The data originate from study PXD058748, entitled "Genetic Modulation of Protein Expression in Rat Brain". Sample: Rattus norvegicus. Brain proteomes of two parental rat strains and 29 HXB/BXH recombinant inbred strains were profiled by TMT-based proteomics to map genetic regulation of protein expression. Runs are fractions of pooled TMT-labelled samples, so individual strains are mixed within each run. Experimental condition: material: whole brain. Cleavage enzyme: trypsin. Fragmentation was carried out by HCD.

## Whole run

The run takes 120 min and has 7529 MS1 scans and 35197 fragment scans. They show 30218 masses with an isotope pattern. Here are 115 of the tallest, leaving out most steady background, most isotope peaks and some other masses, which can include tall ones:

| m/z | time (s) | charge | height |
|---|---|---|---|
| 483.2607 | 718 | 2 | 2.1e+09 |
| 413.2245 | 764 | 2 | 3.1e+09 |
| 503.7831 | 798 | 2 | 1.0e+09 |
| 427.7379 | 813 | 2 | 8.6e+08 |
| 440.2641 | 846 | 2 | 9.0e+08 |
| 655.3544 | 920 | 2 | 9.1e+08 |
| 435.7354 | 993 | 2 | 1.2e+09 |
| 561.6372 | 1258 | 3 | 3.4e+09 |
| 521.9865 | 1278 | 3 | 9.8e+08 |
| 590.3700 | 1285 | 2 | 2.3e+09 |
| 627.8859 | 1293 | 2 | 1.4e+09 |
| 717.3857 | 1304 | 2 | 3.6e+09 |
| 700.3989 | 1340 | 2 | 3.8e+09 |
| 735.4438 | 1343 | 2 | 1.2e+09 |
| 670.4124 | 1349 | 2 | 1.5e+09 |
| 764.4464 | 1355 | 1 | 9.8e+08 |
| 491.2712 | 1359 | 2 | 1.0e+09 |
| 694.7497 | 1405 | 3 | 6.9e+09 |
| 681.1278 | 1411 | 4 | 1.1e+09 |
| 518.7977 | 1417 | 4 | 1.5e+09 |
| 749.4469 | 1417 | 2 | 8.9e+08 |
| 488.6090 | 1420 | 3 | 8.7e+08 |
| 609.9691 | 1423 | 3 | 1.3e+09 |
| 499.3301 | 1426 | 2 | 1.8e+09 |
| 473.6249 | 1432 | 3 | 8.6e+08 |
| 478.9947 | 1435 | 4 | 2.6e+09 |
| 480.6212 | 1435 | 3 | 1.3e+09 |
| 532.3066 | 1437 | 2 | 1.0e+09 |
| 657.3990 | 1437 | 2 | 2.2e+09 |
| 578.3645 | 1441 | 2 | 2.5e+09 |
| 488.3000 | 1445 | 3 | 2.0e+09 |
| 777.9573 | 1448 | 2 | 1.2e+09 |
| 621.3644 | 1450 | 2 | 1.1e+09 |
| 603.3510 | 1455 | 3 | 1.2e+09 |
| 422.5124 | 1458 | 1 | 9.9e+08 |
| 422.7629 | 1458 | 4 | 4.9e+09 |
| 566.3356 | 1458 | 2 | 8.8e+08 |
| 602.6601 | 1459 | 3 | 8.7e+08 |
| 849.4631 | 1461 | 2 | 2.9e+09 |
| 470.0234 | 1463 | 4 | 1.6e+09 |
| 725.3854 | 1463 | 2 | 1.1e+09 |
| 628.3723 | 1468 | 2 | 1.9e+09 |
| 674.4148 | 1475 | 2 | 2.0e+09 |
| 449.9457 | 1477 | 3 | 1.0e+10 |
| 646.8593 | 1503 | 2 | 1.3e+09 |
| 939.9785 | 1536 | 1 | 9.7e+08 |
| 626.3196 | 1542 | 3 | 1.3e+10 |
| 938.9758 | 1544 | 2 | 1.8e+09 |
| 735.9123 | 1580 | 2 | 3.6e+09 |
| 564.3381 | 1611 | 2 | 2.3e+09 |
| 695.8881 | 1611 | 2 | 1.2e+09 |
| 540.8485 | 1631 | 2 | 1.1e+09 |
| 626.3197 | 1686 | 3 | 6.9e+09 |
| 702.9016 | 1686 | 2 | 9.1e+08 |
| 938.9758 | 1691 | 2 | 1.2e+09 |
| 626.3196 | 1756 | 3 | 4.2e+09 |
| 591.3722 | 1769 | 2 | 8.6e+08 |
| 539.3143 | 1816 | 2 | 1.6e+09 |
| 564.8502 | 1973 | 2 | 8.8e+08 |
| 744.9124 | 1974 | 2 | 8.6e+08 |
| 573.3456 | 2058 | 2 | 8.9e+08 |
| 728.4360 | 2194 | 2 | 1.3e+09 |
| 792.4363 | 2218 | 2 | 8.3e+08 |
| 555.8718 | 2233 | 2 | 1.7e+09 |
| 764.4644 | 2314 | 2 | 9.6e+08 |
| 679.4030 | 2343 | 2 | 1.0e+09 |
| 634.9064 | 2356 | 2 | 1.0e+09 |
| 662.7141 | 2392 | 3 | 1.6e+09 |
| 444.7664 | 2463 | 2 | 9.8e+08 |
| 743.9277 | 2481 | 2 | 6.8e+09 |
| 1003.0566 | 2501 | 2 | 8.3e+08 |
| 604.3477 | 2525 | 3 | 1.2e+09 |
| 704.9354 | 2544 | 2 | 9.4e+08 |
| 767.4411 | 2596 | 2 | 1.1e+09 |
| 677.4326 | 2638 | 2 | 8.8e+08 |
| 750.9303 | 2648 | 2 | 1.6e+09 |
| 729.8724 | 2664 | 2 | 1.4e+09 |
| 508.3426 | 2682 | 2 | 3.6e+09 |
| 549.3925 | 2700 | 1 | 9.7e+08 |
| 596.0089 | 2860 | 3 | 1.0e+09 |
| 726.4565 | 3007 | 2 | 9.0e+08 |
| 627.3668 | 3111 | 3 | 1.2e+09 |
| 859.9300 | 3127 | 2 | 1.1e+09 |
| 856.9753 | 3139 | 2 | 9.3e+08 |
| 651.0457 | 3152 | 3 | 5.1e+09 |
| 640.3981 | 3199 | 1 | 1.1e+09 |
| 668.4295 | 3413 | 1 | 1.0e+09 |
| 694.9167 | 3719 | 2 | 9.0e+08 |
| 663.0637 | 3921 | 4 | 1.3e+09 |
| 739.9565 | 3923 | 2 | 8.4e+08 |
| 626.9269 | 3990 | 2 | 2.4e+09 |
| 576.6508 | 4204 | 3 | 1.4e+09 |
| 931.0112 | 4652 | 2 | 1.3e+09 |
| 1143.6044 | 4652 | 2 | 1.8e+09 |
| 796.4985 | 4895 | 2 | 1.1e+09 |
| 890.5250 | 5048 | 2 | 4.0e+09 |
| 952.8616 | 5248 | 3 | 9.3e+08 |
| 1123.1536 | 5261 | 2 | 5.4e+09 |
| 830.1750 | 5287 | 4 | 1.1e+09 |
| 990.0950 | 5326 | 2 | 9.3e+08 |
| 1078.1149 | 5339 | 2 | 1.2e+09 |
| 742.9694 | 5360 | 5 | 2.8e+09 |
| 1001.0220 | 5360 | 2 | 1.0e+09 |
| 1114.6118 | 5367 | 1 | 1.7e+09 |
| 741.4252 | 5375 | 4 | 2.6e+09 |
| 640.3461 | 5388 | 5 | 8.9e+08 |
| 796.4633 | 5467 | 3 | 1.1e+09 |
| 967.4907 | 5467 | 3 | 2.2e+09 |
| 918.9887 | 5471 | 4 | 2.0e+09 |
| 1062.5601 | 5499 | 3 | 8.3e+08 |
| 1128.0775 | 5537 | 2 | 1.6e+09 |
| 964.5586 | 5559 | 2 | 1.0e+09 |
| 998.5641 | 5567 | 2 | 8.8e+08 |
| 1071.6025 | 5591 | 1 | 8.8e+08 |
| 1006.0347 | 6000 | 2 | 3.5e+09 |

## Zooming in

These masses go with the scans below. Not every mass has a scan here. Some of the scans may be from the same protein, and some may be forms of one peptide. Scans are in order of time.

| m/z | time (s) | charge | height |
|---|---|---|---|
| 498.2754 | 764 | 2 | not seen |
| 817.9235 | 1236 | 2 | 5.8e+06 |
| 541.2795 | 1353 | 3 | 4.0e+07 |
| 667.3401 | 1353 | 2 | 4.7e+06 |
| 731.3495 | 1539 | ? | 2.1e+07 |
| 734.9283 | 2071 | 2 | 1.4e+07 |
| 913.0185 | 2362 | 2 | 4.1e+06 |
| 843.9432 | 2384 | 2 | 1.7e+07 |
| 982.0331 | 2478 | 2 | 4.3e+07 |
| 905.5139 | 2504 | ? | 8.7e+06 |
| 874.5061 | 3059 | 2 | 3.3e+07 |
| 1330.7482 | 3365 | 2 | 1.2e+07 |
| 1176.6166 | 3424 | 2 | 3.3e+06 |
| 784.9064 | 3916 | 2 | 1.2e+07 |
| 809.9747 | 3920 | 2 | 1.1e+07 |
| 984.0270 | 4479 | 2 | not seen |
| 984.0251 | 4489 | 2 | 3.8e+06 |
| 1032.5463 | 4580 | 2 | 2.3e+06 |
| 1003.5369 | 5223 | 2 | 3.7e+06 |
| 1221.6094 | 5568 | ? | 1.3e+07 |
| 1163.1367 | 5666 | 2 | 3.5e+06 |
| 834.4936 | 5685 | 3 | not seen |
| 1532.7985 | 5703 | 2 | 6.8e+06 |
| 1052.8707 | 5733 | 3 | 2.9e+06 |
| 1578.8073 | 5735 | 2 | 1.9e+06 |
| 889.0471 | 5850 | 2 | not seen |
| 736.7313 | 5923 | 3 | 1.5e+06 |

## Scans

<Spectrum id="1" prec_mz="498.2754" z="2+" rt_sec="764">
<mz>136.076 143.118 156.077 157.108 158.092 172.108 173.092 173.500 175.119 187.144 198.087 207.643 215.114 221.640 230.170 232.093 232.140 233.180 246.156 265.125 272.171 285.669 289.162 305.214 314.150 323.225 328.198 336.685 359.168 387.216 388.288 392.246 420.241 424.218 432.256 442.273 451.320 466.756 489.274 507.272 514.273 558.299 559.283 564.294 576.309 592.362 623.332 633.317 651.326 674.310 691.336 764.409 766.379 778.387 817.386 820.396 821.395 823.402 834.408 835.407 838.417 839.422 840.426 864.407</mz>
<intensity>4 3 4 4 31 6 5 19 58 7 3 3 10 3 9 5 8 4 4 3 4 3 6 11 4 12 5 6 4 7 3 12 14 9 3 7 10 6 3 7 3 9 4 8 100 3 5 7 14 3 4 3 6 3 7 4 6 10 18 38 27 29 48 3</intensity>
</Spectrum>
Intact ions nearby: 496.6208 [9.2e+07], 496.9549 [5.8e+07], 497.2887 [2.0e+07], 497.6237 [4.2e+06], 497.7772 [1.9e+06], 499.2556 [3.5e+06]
Labelled peaks:
mz,ion
157.11,y1-H2O
158.09,y1-NH3
175.12,y1
215.11,y2-NH3
232.09,internal-SGS
232.14,y2
305.21,tag ion
328.20,y3-NH3
392.25,a1
420.24,b1
432.26,y4
489.27,y5
507.27,b2
558.30,y6-H2O
559.28,y6-NH3
564.29,b3
576.31,y6
623.33,a4
633.32,b4-H2O
651.33,b4
764.41,b5
Top candidate: (+304.21)-DSGSLGR
Confidence: very likely
Protein: AP-3 complex subunit mu-2 (Ap3m2, P53678)

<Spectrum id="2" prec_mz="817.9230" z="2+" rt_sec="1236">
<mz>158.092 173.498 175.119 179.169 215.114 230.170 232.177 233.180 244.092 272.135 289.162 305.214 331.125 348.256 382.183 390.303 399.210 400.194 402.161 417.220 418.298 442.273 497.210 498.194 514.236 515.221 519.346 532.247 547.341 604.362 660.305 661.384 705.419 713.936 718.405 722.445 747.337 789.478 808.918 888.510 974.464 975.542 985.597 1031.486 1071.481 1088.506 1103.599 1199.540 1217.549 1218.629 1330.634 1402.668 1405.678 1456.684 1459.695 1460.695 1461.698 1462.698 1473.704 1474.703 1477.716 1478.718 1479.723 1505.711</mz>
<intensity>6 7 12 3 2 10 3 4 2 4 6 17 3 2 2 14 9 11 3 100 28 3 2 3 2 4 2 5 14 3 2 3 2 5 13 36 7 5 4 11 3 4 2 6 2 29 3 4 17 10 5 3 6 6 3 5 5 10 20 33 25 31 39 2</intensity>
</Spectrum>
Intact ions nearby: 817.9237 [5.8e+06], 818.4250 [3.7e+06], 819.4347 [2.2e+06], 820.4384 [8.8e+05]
Labelled peaks:
mz,ion
158.09,y1-NH3
175.12,y1
215.11,y2-NH3
244.09,internal-QD
272.14,y3-NH3
289.16,y3
305.21,tag ion
331.13,internal-SQD
390.30,a1
399.21,y4-H2O
400.19,y4-NH3
402.16,internal-ASQD
417.22,y4
418.30,b1
514.24,y5-H2O
515.22,y5-NH3
519.35,a2
532.25,y5
547.34,b2
604.36,b3
660.31,y6
661.38,b4
718.41,b5
747.34,y7
808.92,p-H2O^2
888.51,b7
974.46,y10
975.54,b8
1031.49,y11
1071.48,y12-NH3
1088.51,y12
1103.60,b9
1199.54,y13-H2O
1217.55,y13
1218.63,b10
Top candidate: (+304.21)-LEGGGVASQDQGGR
Confidence: near certain
Protein: Scaffold attachment factor B2 (Safb2, A0A8I6AJV7)

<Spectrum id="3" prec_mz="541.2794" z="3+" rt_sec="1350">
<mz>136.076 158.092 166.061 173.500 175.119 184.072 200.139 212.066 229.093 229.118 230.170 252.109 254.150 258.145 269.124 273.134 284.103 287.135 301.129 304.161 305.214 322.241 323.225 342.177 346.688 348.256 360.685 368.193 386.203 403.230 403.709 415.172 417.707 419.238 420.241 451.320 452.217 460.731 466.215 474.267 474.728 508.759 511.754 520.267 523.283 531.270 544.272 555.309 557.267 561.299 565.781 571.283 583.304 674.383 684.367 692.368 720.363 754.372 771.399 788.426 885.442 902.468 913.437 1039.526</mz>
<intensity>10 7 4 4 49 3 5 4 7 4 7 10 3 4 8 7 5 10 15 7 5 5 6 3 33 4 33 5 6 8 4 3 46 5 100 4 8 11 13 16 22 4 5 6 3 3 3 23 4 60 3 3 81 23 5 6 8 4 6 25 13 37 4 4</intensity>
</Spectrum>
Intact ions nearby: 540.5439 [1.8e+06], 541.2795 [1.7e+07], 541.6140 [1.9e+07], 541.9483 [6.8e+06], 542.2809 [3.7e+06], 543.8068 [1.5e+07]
Labelled peaks:
mz,ion
136.08,imm Y
158.09,y1-NH3
175.12,y1
229.09,internal-NN
229.12,internal-VE
252.11,internal-HN
258.15,internal-SAV
273.13,internal-YH-CO
287.14,y2-NH3
301.13,internal-YH
304.16,y2
305.21,tag ion
342.18,internal-NNL
360.69,b3^2
386.20,y3-NH3
403.23,y3
415.17,internal-YHN
417.71,b4^2
420.24,b1
466.22,b5-NH3^2
474.27,y4
474.73,b5^2
511.75,y9-NH3^2
520.27,y9^2
531.27,b6^2
544.27,y5-NH3
555.31,a2
561.30,y5
565.78,b7-H2O^2
583.30,b2
674.38,y6
692.37,a3
720.36,b3
771.40,y7-NH3
788.43,y7
885.44,y8-NH3
902.47,y8
1039.53,y9
Top candidate: (+304.21)-DYHNNLSAVER
Confidence: near certain
Protein: Kelch-like protein 22 (Klhl22, D3ZZC3)

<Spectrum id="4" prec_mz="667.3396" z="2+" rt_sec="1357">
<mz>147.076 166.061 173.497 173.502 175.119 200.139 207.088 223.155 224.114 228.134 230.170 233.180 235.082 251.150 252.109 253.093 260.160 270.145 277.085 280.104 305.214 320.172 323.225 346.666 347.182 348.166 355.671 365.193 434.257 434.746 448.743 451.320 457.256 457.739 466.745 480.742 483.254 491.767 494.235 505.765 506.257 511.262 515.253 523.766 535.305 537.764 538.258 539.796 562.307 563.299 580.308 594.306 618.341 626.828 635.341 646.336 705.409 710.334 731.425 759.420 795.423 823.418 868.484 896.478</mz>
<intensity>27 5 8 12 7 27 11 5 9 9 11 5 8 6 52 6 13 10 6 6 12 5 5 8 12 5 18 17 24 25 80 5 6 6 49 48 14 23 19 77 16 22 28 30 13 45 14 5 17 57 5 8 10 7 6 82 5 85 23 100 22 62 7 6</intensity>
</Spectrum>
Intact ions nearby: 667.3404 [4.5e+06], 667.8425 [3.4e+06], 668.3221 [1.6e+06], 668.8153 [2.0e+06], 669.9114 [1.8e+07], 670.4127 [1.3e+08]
Labelled peaks:
mz,ion
147.08,y1
260.16,y2
305.21,tag ion
365.19,internal-IHN
434.26,b1
480.74,b5^2
494.24,y4-NH3
511.26,y4
535.31,a2
537.76,b6^2
563.30,b2
594.31,b7^2
635.34,p-CH4SO^2
646.34,b3-CH4SO
710.33,b3
759.42,b4-CH4SO
795.42,a4
823.42,b4
896.48,b5-CH4SO
Top candidate: (+304.21)-EEM(+15.99)IHNLQ
Confidence: near certain
Protein: 26S proteasome non-ATPase regulatory subunit 12 (Psmd12, Q5XIC6)

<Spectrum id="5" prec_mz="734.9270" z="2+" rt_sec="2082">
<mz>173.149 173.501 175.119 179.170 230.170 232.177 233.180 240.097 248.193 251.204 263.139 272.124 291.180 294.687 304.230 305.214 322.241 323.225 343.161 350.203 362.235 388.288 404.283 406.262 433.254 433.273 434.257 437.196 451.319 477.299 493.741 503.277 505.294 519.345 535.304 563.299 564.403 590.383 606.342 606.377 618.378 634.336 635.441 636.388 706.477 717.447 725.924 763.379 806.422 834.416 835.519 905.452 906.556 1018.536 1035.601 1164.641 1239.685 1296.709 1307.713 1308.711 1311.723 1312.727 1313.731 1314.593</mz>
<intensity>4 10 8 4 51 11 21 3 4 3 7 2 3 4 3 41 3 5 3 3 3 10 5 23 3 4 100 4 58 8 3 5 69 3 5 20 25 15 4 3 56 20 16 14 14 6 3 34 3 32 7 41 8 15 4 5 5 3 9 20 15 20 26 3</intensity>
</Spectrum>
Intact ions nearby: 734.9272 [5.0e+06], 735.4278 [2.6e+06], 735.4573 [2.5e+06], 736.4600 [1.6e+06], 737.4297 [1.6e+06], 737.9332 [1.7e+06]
Labelled peaks:
mz,ion
272.12,internal-AEA
305.21,tag ion
343.16,internal-AEAA
406.26,a1
434.26,b1
451.32,y1
535.30,a2
563.30,b2
564.40,y2
606.34,a3
634.34,b3
635.44,y3
706.48,y4
725.92,p-H2O^2
763.38,b4
806.42,a5
834.42,b5
835.52,y5
905.45,b6
906.56,y6
1018.54,b7
1035.60,y7
Top candidate: (+304.21)-EEAEAALK(+304.21)
Confidence: near certain
Protein: Regulator of microtubule dynamics protein 3 (Rmdn3, Q66H15)

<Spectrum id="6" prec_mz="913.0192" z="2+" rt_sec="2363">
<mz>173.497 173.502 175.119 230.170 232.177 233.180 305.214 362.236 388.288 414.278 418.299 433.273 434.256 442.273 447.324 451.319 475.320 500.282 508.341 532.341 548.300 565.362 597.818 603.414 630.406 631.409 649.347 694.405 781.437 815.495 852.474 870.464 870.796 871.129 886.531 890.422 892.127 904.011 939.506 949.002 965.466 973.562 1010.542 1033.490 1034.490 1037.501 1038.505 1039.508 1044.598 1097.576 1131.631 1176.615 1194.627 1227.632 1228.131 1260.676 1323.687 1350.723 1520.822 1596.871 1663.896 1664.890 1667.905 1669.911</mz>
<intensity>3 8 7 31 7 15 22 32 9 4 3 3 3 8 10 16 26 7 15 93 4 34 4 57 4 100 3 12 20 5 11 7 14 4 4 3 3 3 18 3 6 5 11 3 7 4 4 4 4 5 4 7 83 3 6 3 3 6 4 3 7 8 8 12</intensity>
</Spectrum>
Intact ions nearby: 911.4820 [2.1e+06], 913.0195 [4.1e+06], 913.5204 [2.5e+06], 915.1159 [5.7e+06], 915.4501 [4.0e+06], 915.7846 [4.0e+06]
Labelled peaks:
mz,ion
305.21,tag ion
362.24,b1
447.32,a2
451.32,y1
475.32,b2
508.34,y2
532.34,b3
565.36,y3
597.82,y10^2
603.41,a4
631.41,b4
694.41,y4
781.44,y5
815.50,b6
852.47,y6
886.53,b7
904.01,p-H2O^2
939.51,y7
973.56,b8
1010.54,y8
1044.60,b9
1097.58,y9
1131.63,b10
1176.62,y10-H2O
1194.63,y10
1260.68,b11
1350.72,y12
Top candidate: (+304.21)-GLGVPSASASEGGK(+304.21)
Confidence: near certain
Protein: Sorting nexin 14 (Snx14, A0A8I6AT69)

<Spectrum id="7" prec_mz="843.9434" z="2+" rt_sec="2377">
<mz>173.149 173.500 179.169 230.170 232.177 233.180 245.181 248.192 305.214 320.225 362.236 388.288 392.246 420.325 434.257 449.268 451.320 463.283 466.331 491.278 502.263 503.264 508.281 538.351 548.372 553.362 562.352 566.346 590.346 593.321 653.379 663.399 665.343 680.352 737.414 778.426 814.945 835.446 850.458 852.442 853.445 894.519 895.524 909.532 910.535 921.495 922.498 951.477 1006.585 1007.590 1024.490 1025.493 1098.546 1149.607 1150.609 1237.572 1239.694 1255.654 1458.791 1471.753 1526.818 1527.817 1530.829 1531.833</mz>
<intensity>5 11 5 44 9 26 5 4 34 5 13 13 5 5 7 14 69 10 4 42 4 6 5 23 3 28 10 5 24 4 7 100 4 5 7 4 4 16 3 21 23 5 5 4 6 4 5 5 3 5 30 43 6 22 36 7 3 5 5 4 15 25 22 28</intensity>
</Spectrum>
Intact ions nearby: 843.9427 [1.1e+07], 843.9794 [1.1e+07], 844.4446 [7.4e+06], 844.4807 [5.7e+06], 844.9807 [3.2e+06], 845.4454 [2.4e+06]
Labelled peaks:
mz,ion
305.21,tag ion
362.24,b1
451.32,y1
463.28,a2
491.28,b2
562.35,a3
566.35,y2
590.35,b3
663.40,y3
737.41,b4
778.43,y4
835.45,y5
852.44,b5
853.45,b5 iso1
1024.49,b7
Top candidate: (+304.21)-GEVFDGDPDK(+304.21)
Confidence: near certain
Protein: Mitochondrial import inner membrane translocase subunit TIM44 (Timm44, O35094)

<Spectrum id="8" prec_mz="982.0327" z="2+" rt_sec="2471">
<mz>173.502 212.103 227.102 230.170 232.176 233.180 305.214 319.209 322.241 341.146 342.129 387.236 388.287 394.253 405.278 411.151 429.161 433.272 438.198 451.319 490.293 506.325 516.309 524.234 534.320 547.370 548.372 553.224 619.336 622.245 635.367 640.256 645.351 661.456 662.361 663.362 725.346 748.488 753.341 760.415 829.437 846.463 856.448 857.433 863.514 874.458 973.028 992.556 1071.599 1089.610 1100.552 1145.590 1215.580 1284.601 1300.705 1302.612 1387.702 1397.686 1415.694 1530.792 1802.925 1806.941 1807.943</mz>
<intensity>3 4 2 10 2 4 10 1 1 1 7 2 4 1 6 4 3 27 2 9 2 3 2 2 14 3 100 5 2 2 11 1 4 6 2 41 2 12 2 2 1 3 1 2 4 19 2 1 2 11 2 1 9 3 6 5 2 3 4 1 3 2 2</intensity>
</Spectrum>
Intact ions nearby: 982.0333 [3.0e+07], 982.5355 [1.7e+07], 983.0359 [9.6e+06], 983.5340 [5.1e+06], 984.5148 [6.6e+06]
Labelled peaks:
mz,ion
212.10,internal-PN
227.10,internal-EP
305.21,tag ion
341.15,internal-EPN
342.13,internal-PED
405.28,a1
429.16,internal-PEDS
433.27,b1
438.20,internal-EPNP
451.32,y1
506.33,a2
516.31,b2-H2O
534.32,b2
548.37,y2
553.22,internal-PNPED
635.37,a3
640.26,internal-PNPEDS
645.35,b3-H2O
661.46,y3
663.36,b3
748.49,y4
760.42,b4
846.46,a5
856.45,b5-H2O
857.43,b5-NH3
863.51,y5
874.46,b5
973.03,p-H2O^2
992.56,y6
1071.60,y7-H2O
1089.61,y7
1100.55,b7
1215.58,b8
1284.60,b9-H2O
1300.71,y9
1302.61,b9
1387.70,a10
1397.69,b10-H2O
1415.69,b10
1530.79,y11
Top candidate: (+304.21)-QTEPNPEDSLPK(+304.21)
Confidence: near certain
Protein: Protein VAC14 homolog (Vac14, Q80W92)

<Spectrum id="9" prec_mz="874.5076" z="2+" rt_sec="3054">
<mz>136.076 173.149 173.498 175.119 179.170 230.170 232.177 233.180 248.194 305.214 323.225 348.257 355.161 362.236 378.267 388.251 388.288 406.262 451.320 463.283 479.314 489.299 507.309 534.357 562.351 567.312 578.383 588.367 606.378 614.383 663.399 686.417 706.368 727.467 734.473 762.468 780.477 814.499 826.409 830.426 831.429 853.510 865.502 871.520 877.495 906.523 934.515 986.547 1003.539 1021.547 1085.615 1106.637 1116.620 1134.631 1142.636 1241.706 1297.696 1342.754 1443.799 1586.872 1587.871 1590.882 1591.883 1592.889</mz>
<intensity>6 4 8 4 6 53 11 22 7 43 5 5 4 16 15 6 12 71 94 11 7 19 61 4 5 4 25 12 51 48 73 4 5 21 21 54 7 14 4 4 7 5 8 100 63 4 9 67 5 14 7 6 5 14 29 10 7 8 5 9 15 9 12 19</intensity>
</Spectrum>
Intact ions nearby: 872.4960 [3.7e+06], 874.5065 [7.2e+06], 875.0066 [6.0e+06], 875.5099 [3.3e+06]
Labelled peaks:
mz,ion
136.08,imm Y
305.21,tag ion
378.27,a1
406.26,b1
451.32,y1
479.31,a2
489.30,b2-H2O
507.31,b2
578.38,a3
588.37,b3-H2O
606.38,b3
614.38,y2
663.40,b4
727.47,y3
734.47,a5
762.47,b5
814.50,y4
853.51,y5-H2O
865.50,p-H2O^2
871.52,y5
877.50,b6
906.52,a7
934.52,b7
986.55,y6
1003.54,b8-H2O
1021.55,b8
1085.62,y7
1106.64,a9
1116.62,b9-H2O
1134.63,b9
1142.64,y8
1241.71,y9
1297.70,b10
1342.75,y10
Top candidate: (+304.21)-TTVGVDGSLYK(+304.21)
Confidence: near certain
Protein: Hexokinase-1 (Hk1, P05708)

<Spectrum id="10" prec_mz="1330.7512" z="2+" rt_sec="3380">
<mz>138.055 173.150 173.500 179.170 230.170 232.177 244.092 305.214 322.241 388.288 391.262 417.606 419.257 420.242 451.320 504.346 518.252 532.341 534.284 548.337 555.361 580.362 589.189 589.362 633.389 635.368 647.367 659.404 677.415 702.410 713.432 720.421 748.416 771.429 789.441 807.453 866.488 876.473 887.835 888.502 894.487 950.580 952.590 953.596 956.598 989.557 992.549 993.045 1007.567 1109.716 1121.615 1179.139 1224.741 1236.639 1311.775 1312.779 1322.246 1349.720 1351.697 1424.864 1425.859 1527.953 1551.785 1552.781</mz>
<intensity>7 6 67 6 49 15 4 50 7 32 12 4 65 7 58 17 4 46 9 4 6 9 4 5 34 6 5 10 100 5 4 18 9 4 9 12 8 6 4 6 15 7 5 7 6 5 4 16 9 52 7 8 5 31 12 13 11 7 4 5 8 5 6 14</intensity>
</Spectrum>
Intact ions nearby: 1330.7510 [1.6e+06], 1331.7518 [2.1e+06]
Labelled peaks:
mz,ion
305.21,tag ion
391.26,a1
419.26,b1
451.32,y1
504.35,a2
532.34,b2
548.34,internal-DK(+304.21)
580.36,y2
633.39,b3
635.37,internal-SDK(+304.21)
659.40,y3-H2O
677.42,y3
702.41,b4-H2O
720.42,b4
789.44,b5-H2O
807.45,b5
866.49,a6
876.47,b6-H2O
894.49,b6
989.56,b7-H2O
992.55,b13^2
1007.57,b7
1109.72,y4
1121.62,b8
1224.74,y5
1236.64,b9
1311.78,y6
1312.78,y6 iso1
1322.25,p-NH3^2
1349.72,b10
1424.86,y7
1425.86,y7 iso1
1551.79,b12
Top candidate: (+304.21)-NLTSSSLNDISDK(+304.21)PEK(+304.21)
Confidence: near certain
Protein: Electrogenic sodium bicarbonate cotransporter 1 (Slc4a4, Q9JI66)

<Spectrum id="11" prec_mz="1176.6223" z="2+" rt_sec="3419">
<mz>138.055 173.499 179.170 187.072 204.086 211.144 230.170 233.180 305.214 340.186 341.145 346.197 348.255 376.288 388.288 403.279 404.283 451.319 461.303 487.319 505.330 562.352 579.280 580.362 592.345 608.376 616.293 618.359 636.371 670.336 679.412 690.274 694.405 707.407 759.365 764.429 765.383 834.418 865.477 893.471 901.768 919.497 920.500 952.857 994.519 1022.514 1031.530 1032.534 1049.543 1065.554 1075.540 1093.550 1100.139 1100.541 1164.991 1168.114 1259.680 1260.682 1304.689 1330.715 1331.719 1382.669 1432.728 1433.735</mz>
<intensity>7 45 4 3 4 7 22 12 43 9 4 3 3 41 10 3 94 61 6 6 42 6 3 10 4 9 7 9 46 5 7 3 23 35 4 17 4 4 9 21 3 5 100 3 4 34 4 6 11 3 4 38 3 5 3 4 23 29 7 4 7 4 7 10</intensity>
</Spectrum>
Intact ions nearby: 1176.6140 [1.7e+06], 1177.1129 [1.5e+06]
Labelled peaks:
mz,ion
187.07,internal-GE
211.14,internal-PL
305.21,tag ion
340.19,internal-PLE
341.15,internal-PEN
376.29,a1
404.28,b1
451.32,y1
487.32,b2-H2O
505.33,b2
562.35,y2-H2O
580.36,y2
608.38,a3
618.36,b3-H2O
636.37,b3
679.41,a4
694.41,y3
707.41,b4
764.43,b5
865.48,a6
893.47,b6
920.50,y5
994.52,a7
1022.51,b7
1031.53,y6-H2O
1049.54,y6
1065.55,a8
1075.54,b8-H2O
1093.55,b8
1259.68,y8
1260.68,y8 iso1
1330.72,y9
1432.73,b11
1433.74,b11 iso1
Top candidate: (+304.21)-VTMAGEEAPLEPENEK(+304.21)
Confidence: very likely
Protein: Scaffold attachment factor B2 (Safb2, A0A8I6AJV7)

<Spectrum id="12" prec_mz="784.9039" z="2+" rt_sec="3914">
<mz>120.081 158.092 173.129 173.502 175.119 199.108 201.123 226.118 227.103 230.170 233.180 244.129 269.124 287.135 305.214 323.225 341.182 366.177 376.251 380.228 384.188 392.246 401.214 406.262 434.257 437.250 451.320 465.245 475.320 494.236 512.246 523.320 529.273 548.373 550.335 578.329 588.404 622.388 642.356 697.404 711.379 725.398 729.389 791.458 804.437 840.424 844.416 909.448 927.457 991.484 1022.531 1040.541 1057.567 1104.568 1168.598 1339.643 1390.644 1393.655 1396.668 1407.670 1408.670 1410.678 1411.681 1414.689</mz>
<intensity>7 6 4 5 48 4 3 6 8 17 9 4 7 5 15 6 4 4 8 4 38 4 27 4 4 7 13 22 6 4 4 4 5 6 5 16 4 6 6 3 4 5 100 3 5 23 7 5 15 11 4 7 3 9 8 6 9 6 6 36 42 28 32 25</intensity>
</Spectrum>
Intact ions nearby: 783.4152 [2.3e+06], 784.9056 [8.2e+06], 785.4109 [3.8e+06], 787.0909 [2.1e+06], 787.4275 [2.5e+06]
Labelled peaks:
mz,ion
120.08,imm F
158.09,y1-NH3
173.13,internal-SL-CO
175.12,y1
199.11,internal-PE-CO
201.12,internal-SL
226.12,internal-QP
227.10,internal-PE
287.14,y2-NH3
305.21,tag ion
384.19,y3-NH3
401.21,y3
437.25,a1
465.25,b1
512.25,y4-NH3
529.27,y4
550.34,a2
578.33,b2
642.36,y5
697.40,a3
711.38,y6-H2O
725.40,b3
729.39,y6
840.42,b4
844.42,y7
909.45,b5-H2O
927.46,b5
991.48,y8
1022.53,b6-H2O
1040.54,b6
1104.57,y9
1168.60,b7
Top candidate: (+304.21)-C(+57.02)LFDSLQPER
Confidence: near certain
Protein: Protein Shroom2 (Shroom2, Q7TP36)

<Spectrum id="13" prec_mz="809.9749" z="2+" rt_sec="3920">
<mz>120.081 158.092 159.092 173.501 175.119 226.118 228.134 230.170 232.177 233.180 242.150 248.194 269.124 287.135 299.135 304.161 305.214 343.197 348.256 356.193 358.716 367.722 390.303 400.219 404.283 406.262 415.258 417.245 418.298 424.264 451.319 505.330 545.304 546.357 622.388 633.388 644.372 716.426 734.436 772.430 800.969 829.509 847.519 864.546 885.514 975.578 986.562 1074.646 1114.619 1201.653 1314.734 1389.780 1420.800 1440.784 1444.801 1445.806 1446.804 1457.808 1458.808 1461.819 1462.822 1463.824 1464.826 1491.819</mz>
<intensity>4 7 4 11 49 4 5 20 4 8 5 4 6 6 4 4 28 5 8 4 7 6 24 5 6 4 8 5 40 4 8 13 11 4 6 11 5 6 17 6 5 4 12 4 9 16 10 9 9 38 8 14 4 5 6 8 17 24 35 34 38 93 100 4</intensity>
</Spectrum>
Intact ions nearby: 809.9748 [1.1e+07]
Labelled peaks:
mz,ion
158.09,y1-NH3
175.12,y1
287.14,y2-NH3
304.16,y2
305.21,tag ion
343.20,internal-QTL
356.19,internal-QVQ
390.30,a1
400.22,y3-NH3
417.25,y3
418.30,b1
505.33,b2
545.30,y4
633.39,b3
644.37,y5
716.43,b4-H2O
734.44,b4
772.43,y6
800.97,p-H2O^2
829.51,b5-H2O
847.52,b5
885.51,y7
975.58,b6
986.56,y8
1074.65,b7
1114.62,y9
1201.65,y10
Top candidate: (+304.21)-LSQTLQVQLER
Confidence: near certain
Protein: Rab GTPase-binding effector protein 1 (Rabep1, O35550)

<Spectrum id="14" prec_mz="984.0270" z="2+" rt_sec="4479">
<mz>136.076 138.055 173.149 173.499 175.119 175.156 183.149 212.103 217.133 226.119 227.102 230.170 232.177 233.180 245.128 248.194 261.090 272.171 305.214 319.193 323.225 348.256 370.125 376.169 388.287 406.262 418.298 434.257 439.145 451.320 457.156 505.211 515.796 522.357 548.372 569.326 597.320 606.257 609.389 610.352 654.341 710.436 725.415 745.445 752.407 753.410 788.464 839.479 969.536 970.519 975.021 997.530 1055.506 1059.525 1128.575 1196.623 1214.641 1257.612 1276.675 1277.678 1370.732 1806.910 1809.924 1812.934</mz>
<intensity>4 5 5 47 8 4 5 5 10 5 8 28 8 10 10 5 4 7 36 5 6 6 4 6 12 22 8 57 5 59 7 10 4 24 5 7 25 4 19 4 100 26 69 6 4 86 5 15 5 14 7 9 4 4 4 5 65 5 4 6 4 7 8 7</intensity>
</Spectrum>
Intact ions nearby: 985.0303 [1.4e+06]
Labelled peaks:
mz,ion
136.08,imm Y
217.13,internal-PF-CO
245.13,internal-PF
261.09,internal-ME
305.21,tag ion
376.17,internal-PFM
406.26,a1
434.26,b1
451.32,y1
505.21,internal-PFME
522.36,y2
569.33,a2
597.32,b2
606.26,internal-PFMET
609.39,y3
654.34,b3
710.44,y4
725.42,a4
753.41,b4
839.48,y5
969.54,a6
970.52,y6
975.02,p-H2O^2
997.53,b6
1128.58,b7
1196.62,y8-H2O
1214.64,y8
1257.61,b8
1370.73,y10
Top candidate: (+304.21)-EYGVPFMETSAK(+304.21)
Confidence: near certain
Protein: small monomeric GTPase (Rab37, A0A8I6ALE4)

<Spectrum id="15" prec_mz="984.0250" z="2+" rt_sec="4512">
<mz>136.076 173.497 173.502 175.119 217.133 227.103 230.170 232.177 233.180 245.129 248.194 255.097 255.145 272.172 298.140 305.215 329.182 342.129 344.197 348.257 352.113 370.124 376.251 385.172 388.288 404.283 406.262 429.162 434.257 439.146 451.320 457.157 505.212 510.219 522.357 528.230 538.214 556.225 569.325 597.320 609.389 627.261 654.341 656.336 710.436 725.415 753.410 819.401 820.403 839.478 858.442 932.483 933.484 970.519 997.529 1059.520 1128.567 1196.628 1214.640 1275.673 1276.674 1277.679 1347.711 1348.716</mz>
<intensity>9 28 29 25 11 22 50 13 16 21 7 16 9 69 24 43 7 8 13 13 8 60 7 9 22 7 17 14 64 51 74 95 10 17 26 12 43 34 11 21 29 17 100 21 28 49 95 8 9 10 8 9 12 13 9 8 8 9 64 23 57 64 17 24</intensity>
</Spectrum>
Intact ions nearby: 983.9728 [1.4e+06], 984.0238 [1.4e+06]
Same precursor as scan 14. Shared peaks include that scan's b7, y1, y2, y3, y4, y5, y6 and y8.
Labelled peaks:
mz,ion
136.08,imm Y
305.22,tag ion
344.20,internal-VPF
406.26,a1
434.26,b1
451.32,y1
505.21,internal-PFME
522.36,y2
569.33,a2
597.32,b2
609.39,y3
654.34,b3
710.44,y4
725.42,a4
753.41,b4
839.48,y5
970.52,y6
997.53,b6
1128.57,b7
1196.63,y8-H2O
1214.64,y8
Top candidate: (+304.21)-EYGVPFMETSAK(+304.21)
Confidence: near certain
Protein: small monomeric GTPase (Rab37, A0A8I6ALE4)

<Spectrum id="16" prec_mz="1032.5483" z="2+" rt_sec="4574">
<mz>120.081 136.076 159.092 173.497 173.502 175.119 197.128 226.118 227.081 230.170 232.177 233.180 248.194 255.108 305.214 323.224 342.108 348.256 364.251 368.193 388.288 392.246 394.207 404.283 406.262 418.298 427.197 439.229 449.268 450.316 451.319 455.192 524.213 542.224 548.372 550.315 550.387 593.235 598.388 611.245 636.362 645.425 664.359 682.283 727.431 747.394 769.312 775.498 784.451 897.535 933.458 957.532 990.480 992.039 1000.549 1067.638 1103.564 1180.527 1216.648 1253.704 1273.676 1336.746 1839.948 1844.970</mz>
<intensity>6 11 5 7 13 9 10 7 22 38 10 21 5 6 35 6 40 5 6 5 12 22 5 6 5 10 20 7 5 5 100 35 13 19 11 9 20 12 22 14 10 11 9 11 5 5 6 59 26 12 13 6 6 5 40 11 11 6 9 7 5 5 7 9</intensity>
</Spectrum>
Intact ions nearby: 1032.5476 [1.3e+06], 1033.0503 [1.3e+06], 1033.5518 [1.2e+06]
Labelled peaks:
mz,ion
120.08,imm F
305.21,tag ion
364.25,a1
392.25,b1
449.27,b2
451.32,y1
550.32,b3
598.39,y2
636.36,a4
664.36,b4
727.43,y3
747.39,b5-CH4SO
784.45,y4
897.54,y5
933.46,b7-CH4SO
990.48,b8-CH4SO
1000.55,p-CH4SO^2
1067.64,y7
1103.56,b9-CH4SO
1216.65,b10-CH4SO
1253.70,y9
1273.68,b11-CH4SO
1336.75,y10-CH4SO
Top candidate: (+304.21)-SGTNM(+15.99)GEGLLGEFK(+304.21)
Confidence: near certain
Protein: Diacylglycerol kinase (Dgke, A0A096UWG9)

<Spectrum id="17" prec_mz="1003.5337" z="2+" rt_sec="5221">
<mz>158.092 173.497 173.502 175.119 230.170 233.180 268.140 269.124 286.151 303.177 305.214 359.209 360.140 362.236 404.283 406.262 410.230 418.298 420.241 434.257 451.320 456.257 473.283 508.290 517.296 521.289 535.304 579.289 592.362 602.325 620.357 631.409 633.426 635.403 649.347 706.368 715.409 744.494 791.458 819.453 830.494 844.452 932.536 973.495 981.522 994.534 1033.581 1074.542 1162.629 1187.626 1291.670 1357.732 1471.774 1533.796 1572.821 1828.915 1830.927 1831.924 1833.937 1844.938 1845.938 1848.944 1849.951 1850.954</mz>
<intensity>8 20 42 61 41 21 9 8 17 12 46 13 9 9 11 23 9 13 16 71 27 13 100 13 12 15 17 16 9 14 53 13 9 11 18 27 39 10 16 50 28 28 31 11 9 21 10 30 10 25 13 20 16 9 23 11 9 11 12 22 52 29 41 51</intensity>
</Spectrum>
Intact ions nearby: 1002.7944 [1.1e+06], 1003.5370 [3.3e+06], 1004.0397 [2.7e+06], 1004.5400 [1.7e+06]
Labelled peaks:
mz,ion
158.09,y1-NH3
175.12,y1
286.15,y2-NH3
303.18,y2
305.21,tag ion
360.14,internal-TEE
406.26,a1
434.26,b1
456.26,y4-NH3
473.28,y4
517.30,b2-H2O
535.30,b2
602.33,y5
649.35,b3
706.37,b4
715.41,y6
791.46,a5
819.45,b5
844.45,y7
932.54,b6
973.50,y8
994.53,p-H2O^2
1033.58,b7
1074.54,y9
1162.63,b8
1187.63,y10
1291.67,b9
1357.73,y12
1471.77,y13
1533.80,b11
1572.82,y14
Top candidate: (+304.21)-ETNGLLTEELEGLQR
Confidence: very likely
Protein: Mitotic arrest deficient 1 like 1 (Mad1l1, A0A8I6A596)

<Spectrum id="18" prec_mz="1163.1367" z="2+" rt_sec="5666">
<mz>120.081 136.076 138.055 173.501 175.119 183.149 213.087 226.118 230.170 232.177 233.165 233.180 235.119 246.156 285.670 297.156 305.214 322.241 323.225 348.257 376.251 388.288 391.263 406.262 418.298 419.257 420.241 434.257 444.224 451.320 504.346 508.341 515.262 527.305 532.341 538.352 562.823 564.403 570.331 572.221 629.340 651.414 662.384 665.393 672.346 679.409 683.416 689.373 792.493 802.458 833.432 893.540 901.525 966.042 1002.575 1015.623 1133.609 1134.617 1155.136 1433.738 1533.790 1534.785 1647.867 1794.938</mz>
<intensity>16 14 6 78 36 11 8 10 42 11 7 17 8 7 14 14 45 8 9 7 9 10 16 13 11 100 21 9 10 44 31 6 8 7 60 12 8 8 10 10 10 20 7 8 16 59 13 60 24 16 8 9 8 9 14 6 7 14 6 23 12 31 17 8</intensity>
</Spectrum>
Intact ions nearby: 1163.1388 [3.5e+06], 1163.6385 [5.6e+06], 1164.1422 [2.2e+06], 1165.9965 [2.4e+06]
Labelled peaks:
mz,ion
120.08,imm F
175.12,y1
226.12,internal-PAG
246.16,y2
297.16,internal-PAGA
305.21,tag ion
391.26,a1
419.26,b1
444.22,internal-PAGAF
504.35,a2
515.26,internal-PAGAFA
532.34,b2
651.41,a3
662.38,b3-NH3
672.35,y7-NH3
679.41,b3
689.37,y7
792.49,b4
802.46,y8
893.54,b5
901.53,y9
1002.58,y10
1133.61,y11
1533.79,y15
Top candidate: (+304.21)-NLFLTGNQMTVLPAGAFAR
Confidence: near certain
Protein: Trophoblast glycoprotein (Tpbg, Q5PQV5)

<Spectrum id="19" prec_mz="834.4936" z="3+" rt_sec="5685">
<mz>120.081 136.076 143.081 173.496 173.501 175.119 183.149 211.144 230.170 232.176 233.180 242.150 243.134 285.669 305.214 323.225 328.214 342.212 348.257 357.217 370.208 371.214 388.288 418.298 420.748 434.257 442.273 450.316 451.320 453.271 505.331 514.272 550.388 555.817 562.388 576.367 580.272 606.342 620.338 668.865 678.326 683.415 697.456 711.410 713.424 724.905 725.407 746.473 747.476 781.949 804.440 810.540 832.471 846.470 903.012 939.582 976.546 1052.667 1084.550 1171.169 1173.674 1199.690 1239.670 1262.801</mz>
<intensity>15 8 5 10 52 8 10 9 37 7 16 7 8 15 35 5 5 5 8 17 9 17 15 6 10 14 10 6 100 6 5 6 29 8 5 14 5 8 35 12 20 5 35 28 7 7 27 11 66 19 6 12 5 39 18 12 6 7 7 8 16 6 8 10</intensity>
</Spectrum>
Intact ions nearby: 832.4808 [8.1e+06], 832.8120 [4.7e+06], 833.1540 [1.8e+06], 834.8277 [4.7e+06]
Labelled peaks:
mz,ion
120.08,imm F
183.15,internal-PL-CO
211.14,internal-PL
243.13,internal-IE
305.21,tag ion
434.26,b1
451.32,y1
453.27,internal-EPLI
550.39,y2
555.82,b4^2
620.34,b5^2
668.87,b6^2
678.33,b3
697.46,y3
713.42,internal-PLIELF
725.41,b7^2
781.95,b8^2
810.54,y4
846.47,b9^2
903.01,b10^2
939.58,y5
976.55,b11^2
1052.67,y6
1239.67,b5
1262.80,y8
Top candidate: (+304.21)-EEDK(+304.21)EPLIELFVK(+304.21)
Confidence: near certain
Protein: Chloride intracellular channel protein 4 (Clic4, Q9Z0W7)

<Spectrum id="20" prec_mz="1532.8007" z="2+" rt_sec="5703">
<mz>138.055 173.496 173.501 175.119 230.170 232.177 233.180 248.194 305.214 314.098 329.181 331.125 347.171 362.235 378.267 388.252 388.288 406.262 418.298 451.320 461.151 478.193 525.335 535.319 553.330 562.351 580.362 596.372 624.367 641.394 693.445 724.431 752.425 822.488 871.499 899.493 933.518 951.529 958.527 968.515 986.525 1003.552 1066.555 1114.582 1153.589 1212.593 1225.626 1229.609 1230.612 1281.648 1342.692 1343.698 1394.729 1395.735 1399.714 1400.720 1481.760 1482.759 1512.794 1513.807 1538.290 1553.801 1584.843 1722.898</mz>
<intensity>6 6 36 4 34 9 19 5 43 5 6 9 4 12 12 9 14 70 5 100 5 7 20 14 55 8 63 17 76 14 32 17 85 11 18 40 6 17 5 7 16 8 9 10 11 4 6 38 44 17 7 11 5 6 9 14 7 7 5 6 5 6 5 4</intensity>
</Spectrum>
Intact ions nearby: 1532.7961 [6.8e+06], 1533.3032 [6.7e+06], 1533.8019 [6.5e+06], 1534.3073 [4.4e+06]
Labelled peaks:
mz,ion
305.21,tag ion
329.18,internal-GLAS
331.13,internal-SQD
347.17,internal-FAQ
378.27,a1
406.26,b1
451.32,y1
461.15,internal-SDEE
478.19,internal-FSQD
525.34,a2
535.32,b2-H2O
553.33,b2
562.35,y2-H2O
580.36,y2
596.37,a3
624.37,b3
693.45,y3
724.43,a4
752.43,b4
822.49,y4
871.50,a5
899.49,b5
933.52,y5-H2O
951.53,y5
958.53,a6
968.52,b6-H2O
986.53,b6
1066.56,y6
1114.58,b7
1153.59,y7
1212.59,b8-NH3
1229.61,b8
1230.61,b8 iso1
1281.65,y9
1342.69,b9
1343.70,b9 iso1
1394.73,y10
1395.74,y10 iso1
1399.71,b10
1400.72,b10 iso1
1481.76,y11
1482.76,y11 iso1
1512.79,b11
1513.81,b11 iso1
1722.90,y14
Top candidate: (+304.21)-TFAQFSQDIGLASLGASDEEIEK(+304.21)
Confidence: near certain
Protein: Tyrosine 3-monooxygenase (Th, P04177)

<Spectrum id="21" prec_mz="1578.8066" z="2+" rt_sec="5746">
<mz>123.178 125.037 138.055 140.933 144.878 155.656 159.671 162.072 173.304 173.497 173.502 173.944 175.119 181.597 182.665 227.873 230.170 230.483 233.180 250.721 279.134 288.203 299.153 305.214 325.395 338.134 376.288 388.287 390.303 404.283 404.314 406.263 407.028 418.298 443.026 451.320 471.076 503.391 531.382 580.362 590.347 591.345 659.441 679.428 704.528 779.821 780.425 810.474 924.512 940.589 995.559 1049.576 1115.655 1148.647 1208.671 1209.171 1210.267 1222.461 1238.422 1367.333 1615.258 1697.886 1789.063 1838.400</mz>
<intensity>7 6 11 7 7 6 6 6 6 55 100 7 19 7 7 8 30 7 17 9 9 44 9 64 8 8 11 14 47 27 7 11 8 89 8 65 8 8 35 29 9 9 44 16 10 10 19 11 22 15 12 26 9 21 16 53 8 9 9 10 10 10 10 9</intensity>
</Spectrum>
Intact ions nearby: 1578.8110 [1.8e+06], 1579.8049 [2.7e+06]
Labelled peaks:
mz,ion
305.21,tag ion
390.30,a1
418.30,b1
451.32,y1
503.39,a2
531.38,b2
580.36,y2
659.44,b3
679.43,y3
810.47,y4
924.51,y5
1049.58,b7
1148.65,b8
Top candidate: (+304.21)-ILQSSSEVGYDAM(+15.99)LGDFVNMVEK(+304.21)
Confidence: very likely
Protein: 60 kDa heat shock protein, mitochondrial (Hspd1, P63039)

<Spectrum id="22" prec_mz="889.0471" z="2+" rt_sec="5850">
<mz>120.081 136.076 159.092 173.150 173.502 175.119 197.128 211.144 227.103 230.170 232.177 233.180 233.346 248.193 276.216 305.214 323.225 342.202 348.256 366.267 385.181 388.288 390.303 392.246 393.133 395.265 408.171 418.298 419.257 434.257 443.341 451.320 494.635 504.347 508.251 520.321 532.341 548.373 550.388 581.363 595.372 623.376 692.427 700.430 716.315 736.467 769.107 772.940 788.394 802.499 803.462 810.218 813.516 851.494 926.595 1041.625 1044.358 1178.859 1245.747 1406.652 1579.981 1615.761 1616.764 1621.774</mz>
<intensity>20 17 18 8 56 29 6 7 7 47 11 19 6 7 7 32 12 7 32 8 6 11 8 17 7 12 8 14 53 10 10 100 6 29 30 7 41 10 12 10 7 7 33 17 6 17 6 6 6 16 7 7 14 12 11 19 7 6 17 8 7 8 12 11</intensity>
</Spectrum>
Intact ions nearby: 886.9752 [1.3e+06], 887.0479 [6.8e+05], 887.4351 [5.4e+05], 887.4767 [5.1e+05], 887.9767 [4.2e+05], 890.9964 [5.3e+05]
Labelled peaks:
mz,ion
159.09,imm W
305.21,tag ion
342.20,internal-ILD
395.27,internal-LPAI
419.26,b1
451.32,y1
504.35,a2
532.34,b2
550.39,y2
623.38,y8^2
700.43,b4
736.47,y3
813.52,b5
851.49,y4
926.60,b6
1041.63,b7
1245.75,y8
Top candidate: (+304.21)-NLPAILDWVK(+304.21)
Confidence: near certain
Protein: Phosphatidylinositol-specific phospholipase C, X domain containing 2 (Plcxd2, A0ABK0LE24)

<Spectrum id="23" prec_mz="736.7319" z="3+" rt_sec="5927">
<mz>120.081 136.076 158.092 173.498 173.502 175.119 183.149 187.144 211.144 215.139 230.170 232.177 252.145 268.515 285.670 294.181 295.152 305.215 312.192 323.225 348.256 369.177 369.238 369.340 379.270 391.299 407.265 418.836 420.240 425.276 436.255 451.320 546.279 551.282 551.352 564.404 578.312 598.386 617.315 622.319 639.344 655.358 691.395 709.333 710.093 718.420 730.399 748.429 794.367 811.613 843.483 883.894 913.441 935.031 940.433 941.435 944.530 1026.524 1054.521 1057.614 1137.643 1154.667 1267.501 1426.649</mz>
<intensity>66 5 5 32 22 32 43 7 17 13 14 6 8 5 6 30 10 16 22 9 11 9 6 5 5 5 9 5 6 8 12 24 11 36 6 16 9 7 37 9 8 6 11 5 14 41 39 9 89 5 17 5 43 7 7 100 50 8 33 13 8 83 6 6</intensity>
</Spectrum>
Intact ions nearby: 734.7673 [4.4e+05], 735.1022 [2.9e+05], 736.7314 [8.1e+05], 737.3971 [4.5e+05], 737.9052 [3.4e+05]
Labelled peaks:
mz,ion
120.08,imm F
158.09,y1-NH3
175.12,y1
183.15,internal-LP-CO
187.14,internal-IT-CO
211.14,internal-LP
215.14,internal-IT
294.18,internal-PIT-H2O
295.15,y2-NH3
305.22,tag ion
312.19,internal-PIT
425.28,internal-LPIT
436.26,b1
546.28,y4
551.28,b2
617.32,y5
622.32,b3
730.40,y6
794.37,b5
843.48,y7
913.44,a6
941.44,b6
944.53,y8
1026.52,a7
1054.52,b7
1057.61,y9
1137.64,y10-NH3
1154.67,y10
Top candidate: (+304.21)-MDADGFLPITLIASFHR
Confidence: near certain
Protein: La ribonucleoprotein 1, translational regulator (Larp1, A0A8I6GJC3)

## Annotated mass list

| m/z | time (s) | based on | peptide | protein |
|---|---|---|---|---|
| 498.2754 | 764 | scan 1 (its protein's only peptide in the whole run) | (+304.21)-DSGSLGR | Ap3m2 (rests on one peptide) |
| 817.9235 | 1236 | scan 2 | (+304.21)-LEGGGVASQDQGGR | Safb2 |
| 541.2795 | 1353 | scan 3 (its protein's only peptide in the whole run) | (+304.21)-DYHNNLSAVER | Klhl22 (rests on one peptide) |
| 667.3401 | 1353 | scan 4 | (+304.21)-EEM(+15.99)IHNLQ | Psmd12 |
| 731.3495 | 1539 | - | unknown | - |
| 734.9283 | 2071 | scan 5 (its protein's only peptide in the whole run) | (+304.21)-EEAEAALK(+304.21) | Rmdn3 (rests on one peptide) |
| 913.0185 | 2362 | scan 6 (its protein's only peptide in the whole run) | (+304.21)-GLGVPSASASEGGK(+304.21) | Snx14 (rests on one peptide) |
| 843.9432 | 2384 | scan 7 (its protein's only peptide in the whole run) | (+304.21)-GEVFDGDPDK(+304.21) | Timm44 (rests on one peptide) |
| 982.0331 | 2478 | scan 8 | (+304.21)-QTEPNPEDSLPK(+304.21) | Vac14 |
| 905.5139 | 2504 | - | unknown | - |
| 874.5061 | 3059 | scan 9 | (+304.21)-TTVGVDGSLYK(+304.21) | Hk1 |
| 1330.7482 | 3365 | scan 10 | (+304.21)-NLTSSSLNDISDK(+304.21)PEK(+304.21) | Slc4a4 |
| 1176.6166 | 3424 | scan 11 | (+304.21)-VTMAGEEAPLEPENEK(+304.21) | Safb2 |
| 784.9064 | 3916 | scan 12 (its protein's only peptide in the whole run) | (+304.21)-C(+57.02)LFDSLQPER | Shroom2 (rests on one peptide) |
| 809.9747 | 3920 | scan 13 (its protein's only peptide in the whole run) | (+304.21)-LSQTLQVQLER | Rabep1 (rests on one peptide) |
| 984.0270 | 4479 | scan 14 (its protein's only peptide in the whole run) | (+304.21)-EYGVPFMETSAK(+304.21) | Rab37 (rests on one peptide) |
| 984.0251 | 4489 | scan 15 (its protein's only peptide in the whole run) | (+304.21)-EYGVPFMETSAK(+304.21) | Rab37 (rests on one peptide) |
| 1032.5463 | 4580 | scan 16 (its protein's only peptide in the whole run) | (+304.21)-SGTNM(+15.99)GEGLLGEFK(+304.21) | Dgke (rests on one peptide) |
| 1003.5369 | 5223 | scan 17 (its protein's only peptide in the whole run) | (+304.21)-ETNGLLTEELEGLQR | Mad1l1 (rests on one peptide) |
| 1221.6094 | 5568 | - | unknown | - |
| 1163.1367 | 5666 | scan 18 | (+304.21)-NLFLTGNQMTVLPAGAFAR | Tpbg |
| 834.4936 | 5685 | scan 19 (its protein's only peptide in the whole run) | (+304.21)-EEDK(+304.21)EPLIELFVK(+304.21) | Clic4 (rests on one peptide) |
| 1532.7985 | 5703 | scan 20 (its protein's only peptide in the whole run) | (+304.21)-TFAQFSQDIGLASLGASDEEIEK(+304.21) | Th (rests on one peptide) |
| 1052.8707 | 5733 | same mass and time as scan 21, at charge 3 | (+304.21)-ILQSSSEVGYDAM(+15.99)LGDFVNMVEK(+304.21) | Hspd1 |
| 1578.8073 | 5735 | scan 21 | (+304.21)-ILQSSSEVGYDAM(+15.99)LGDFVNMVEK(+304.21) | Hspd1 |
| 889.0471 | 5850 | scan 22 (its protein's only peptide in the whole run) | (+304.21)-NLPAILDWVK(+304.21) | Plcxd2 (rests on one peptide) |
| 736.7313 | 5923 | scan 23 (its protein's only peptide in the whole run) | (+304.21)-MDADGFLPITLIASFHR | Larp1 (rests on one peptide) |

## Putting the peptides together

- Scans 2 and 11: 2 peptides of Scaffold attachment factor B2 (Safb2, A0A8I6AJV7). These scans cover residues 195-210 and 965-978 of its 992 residues.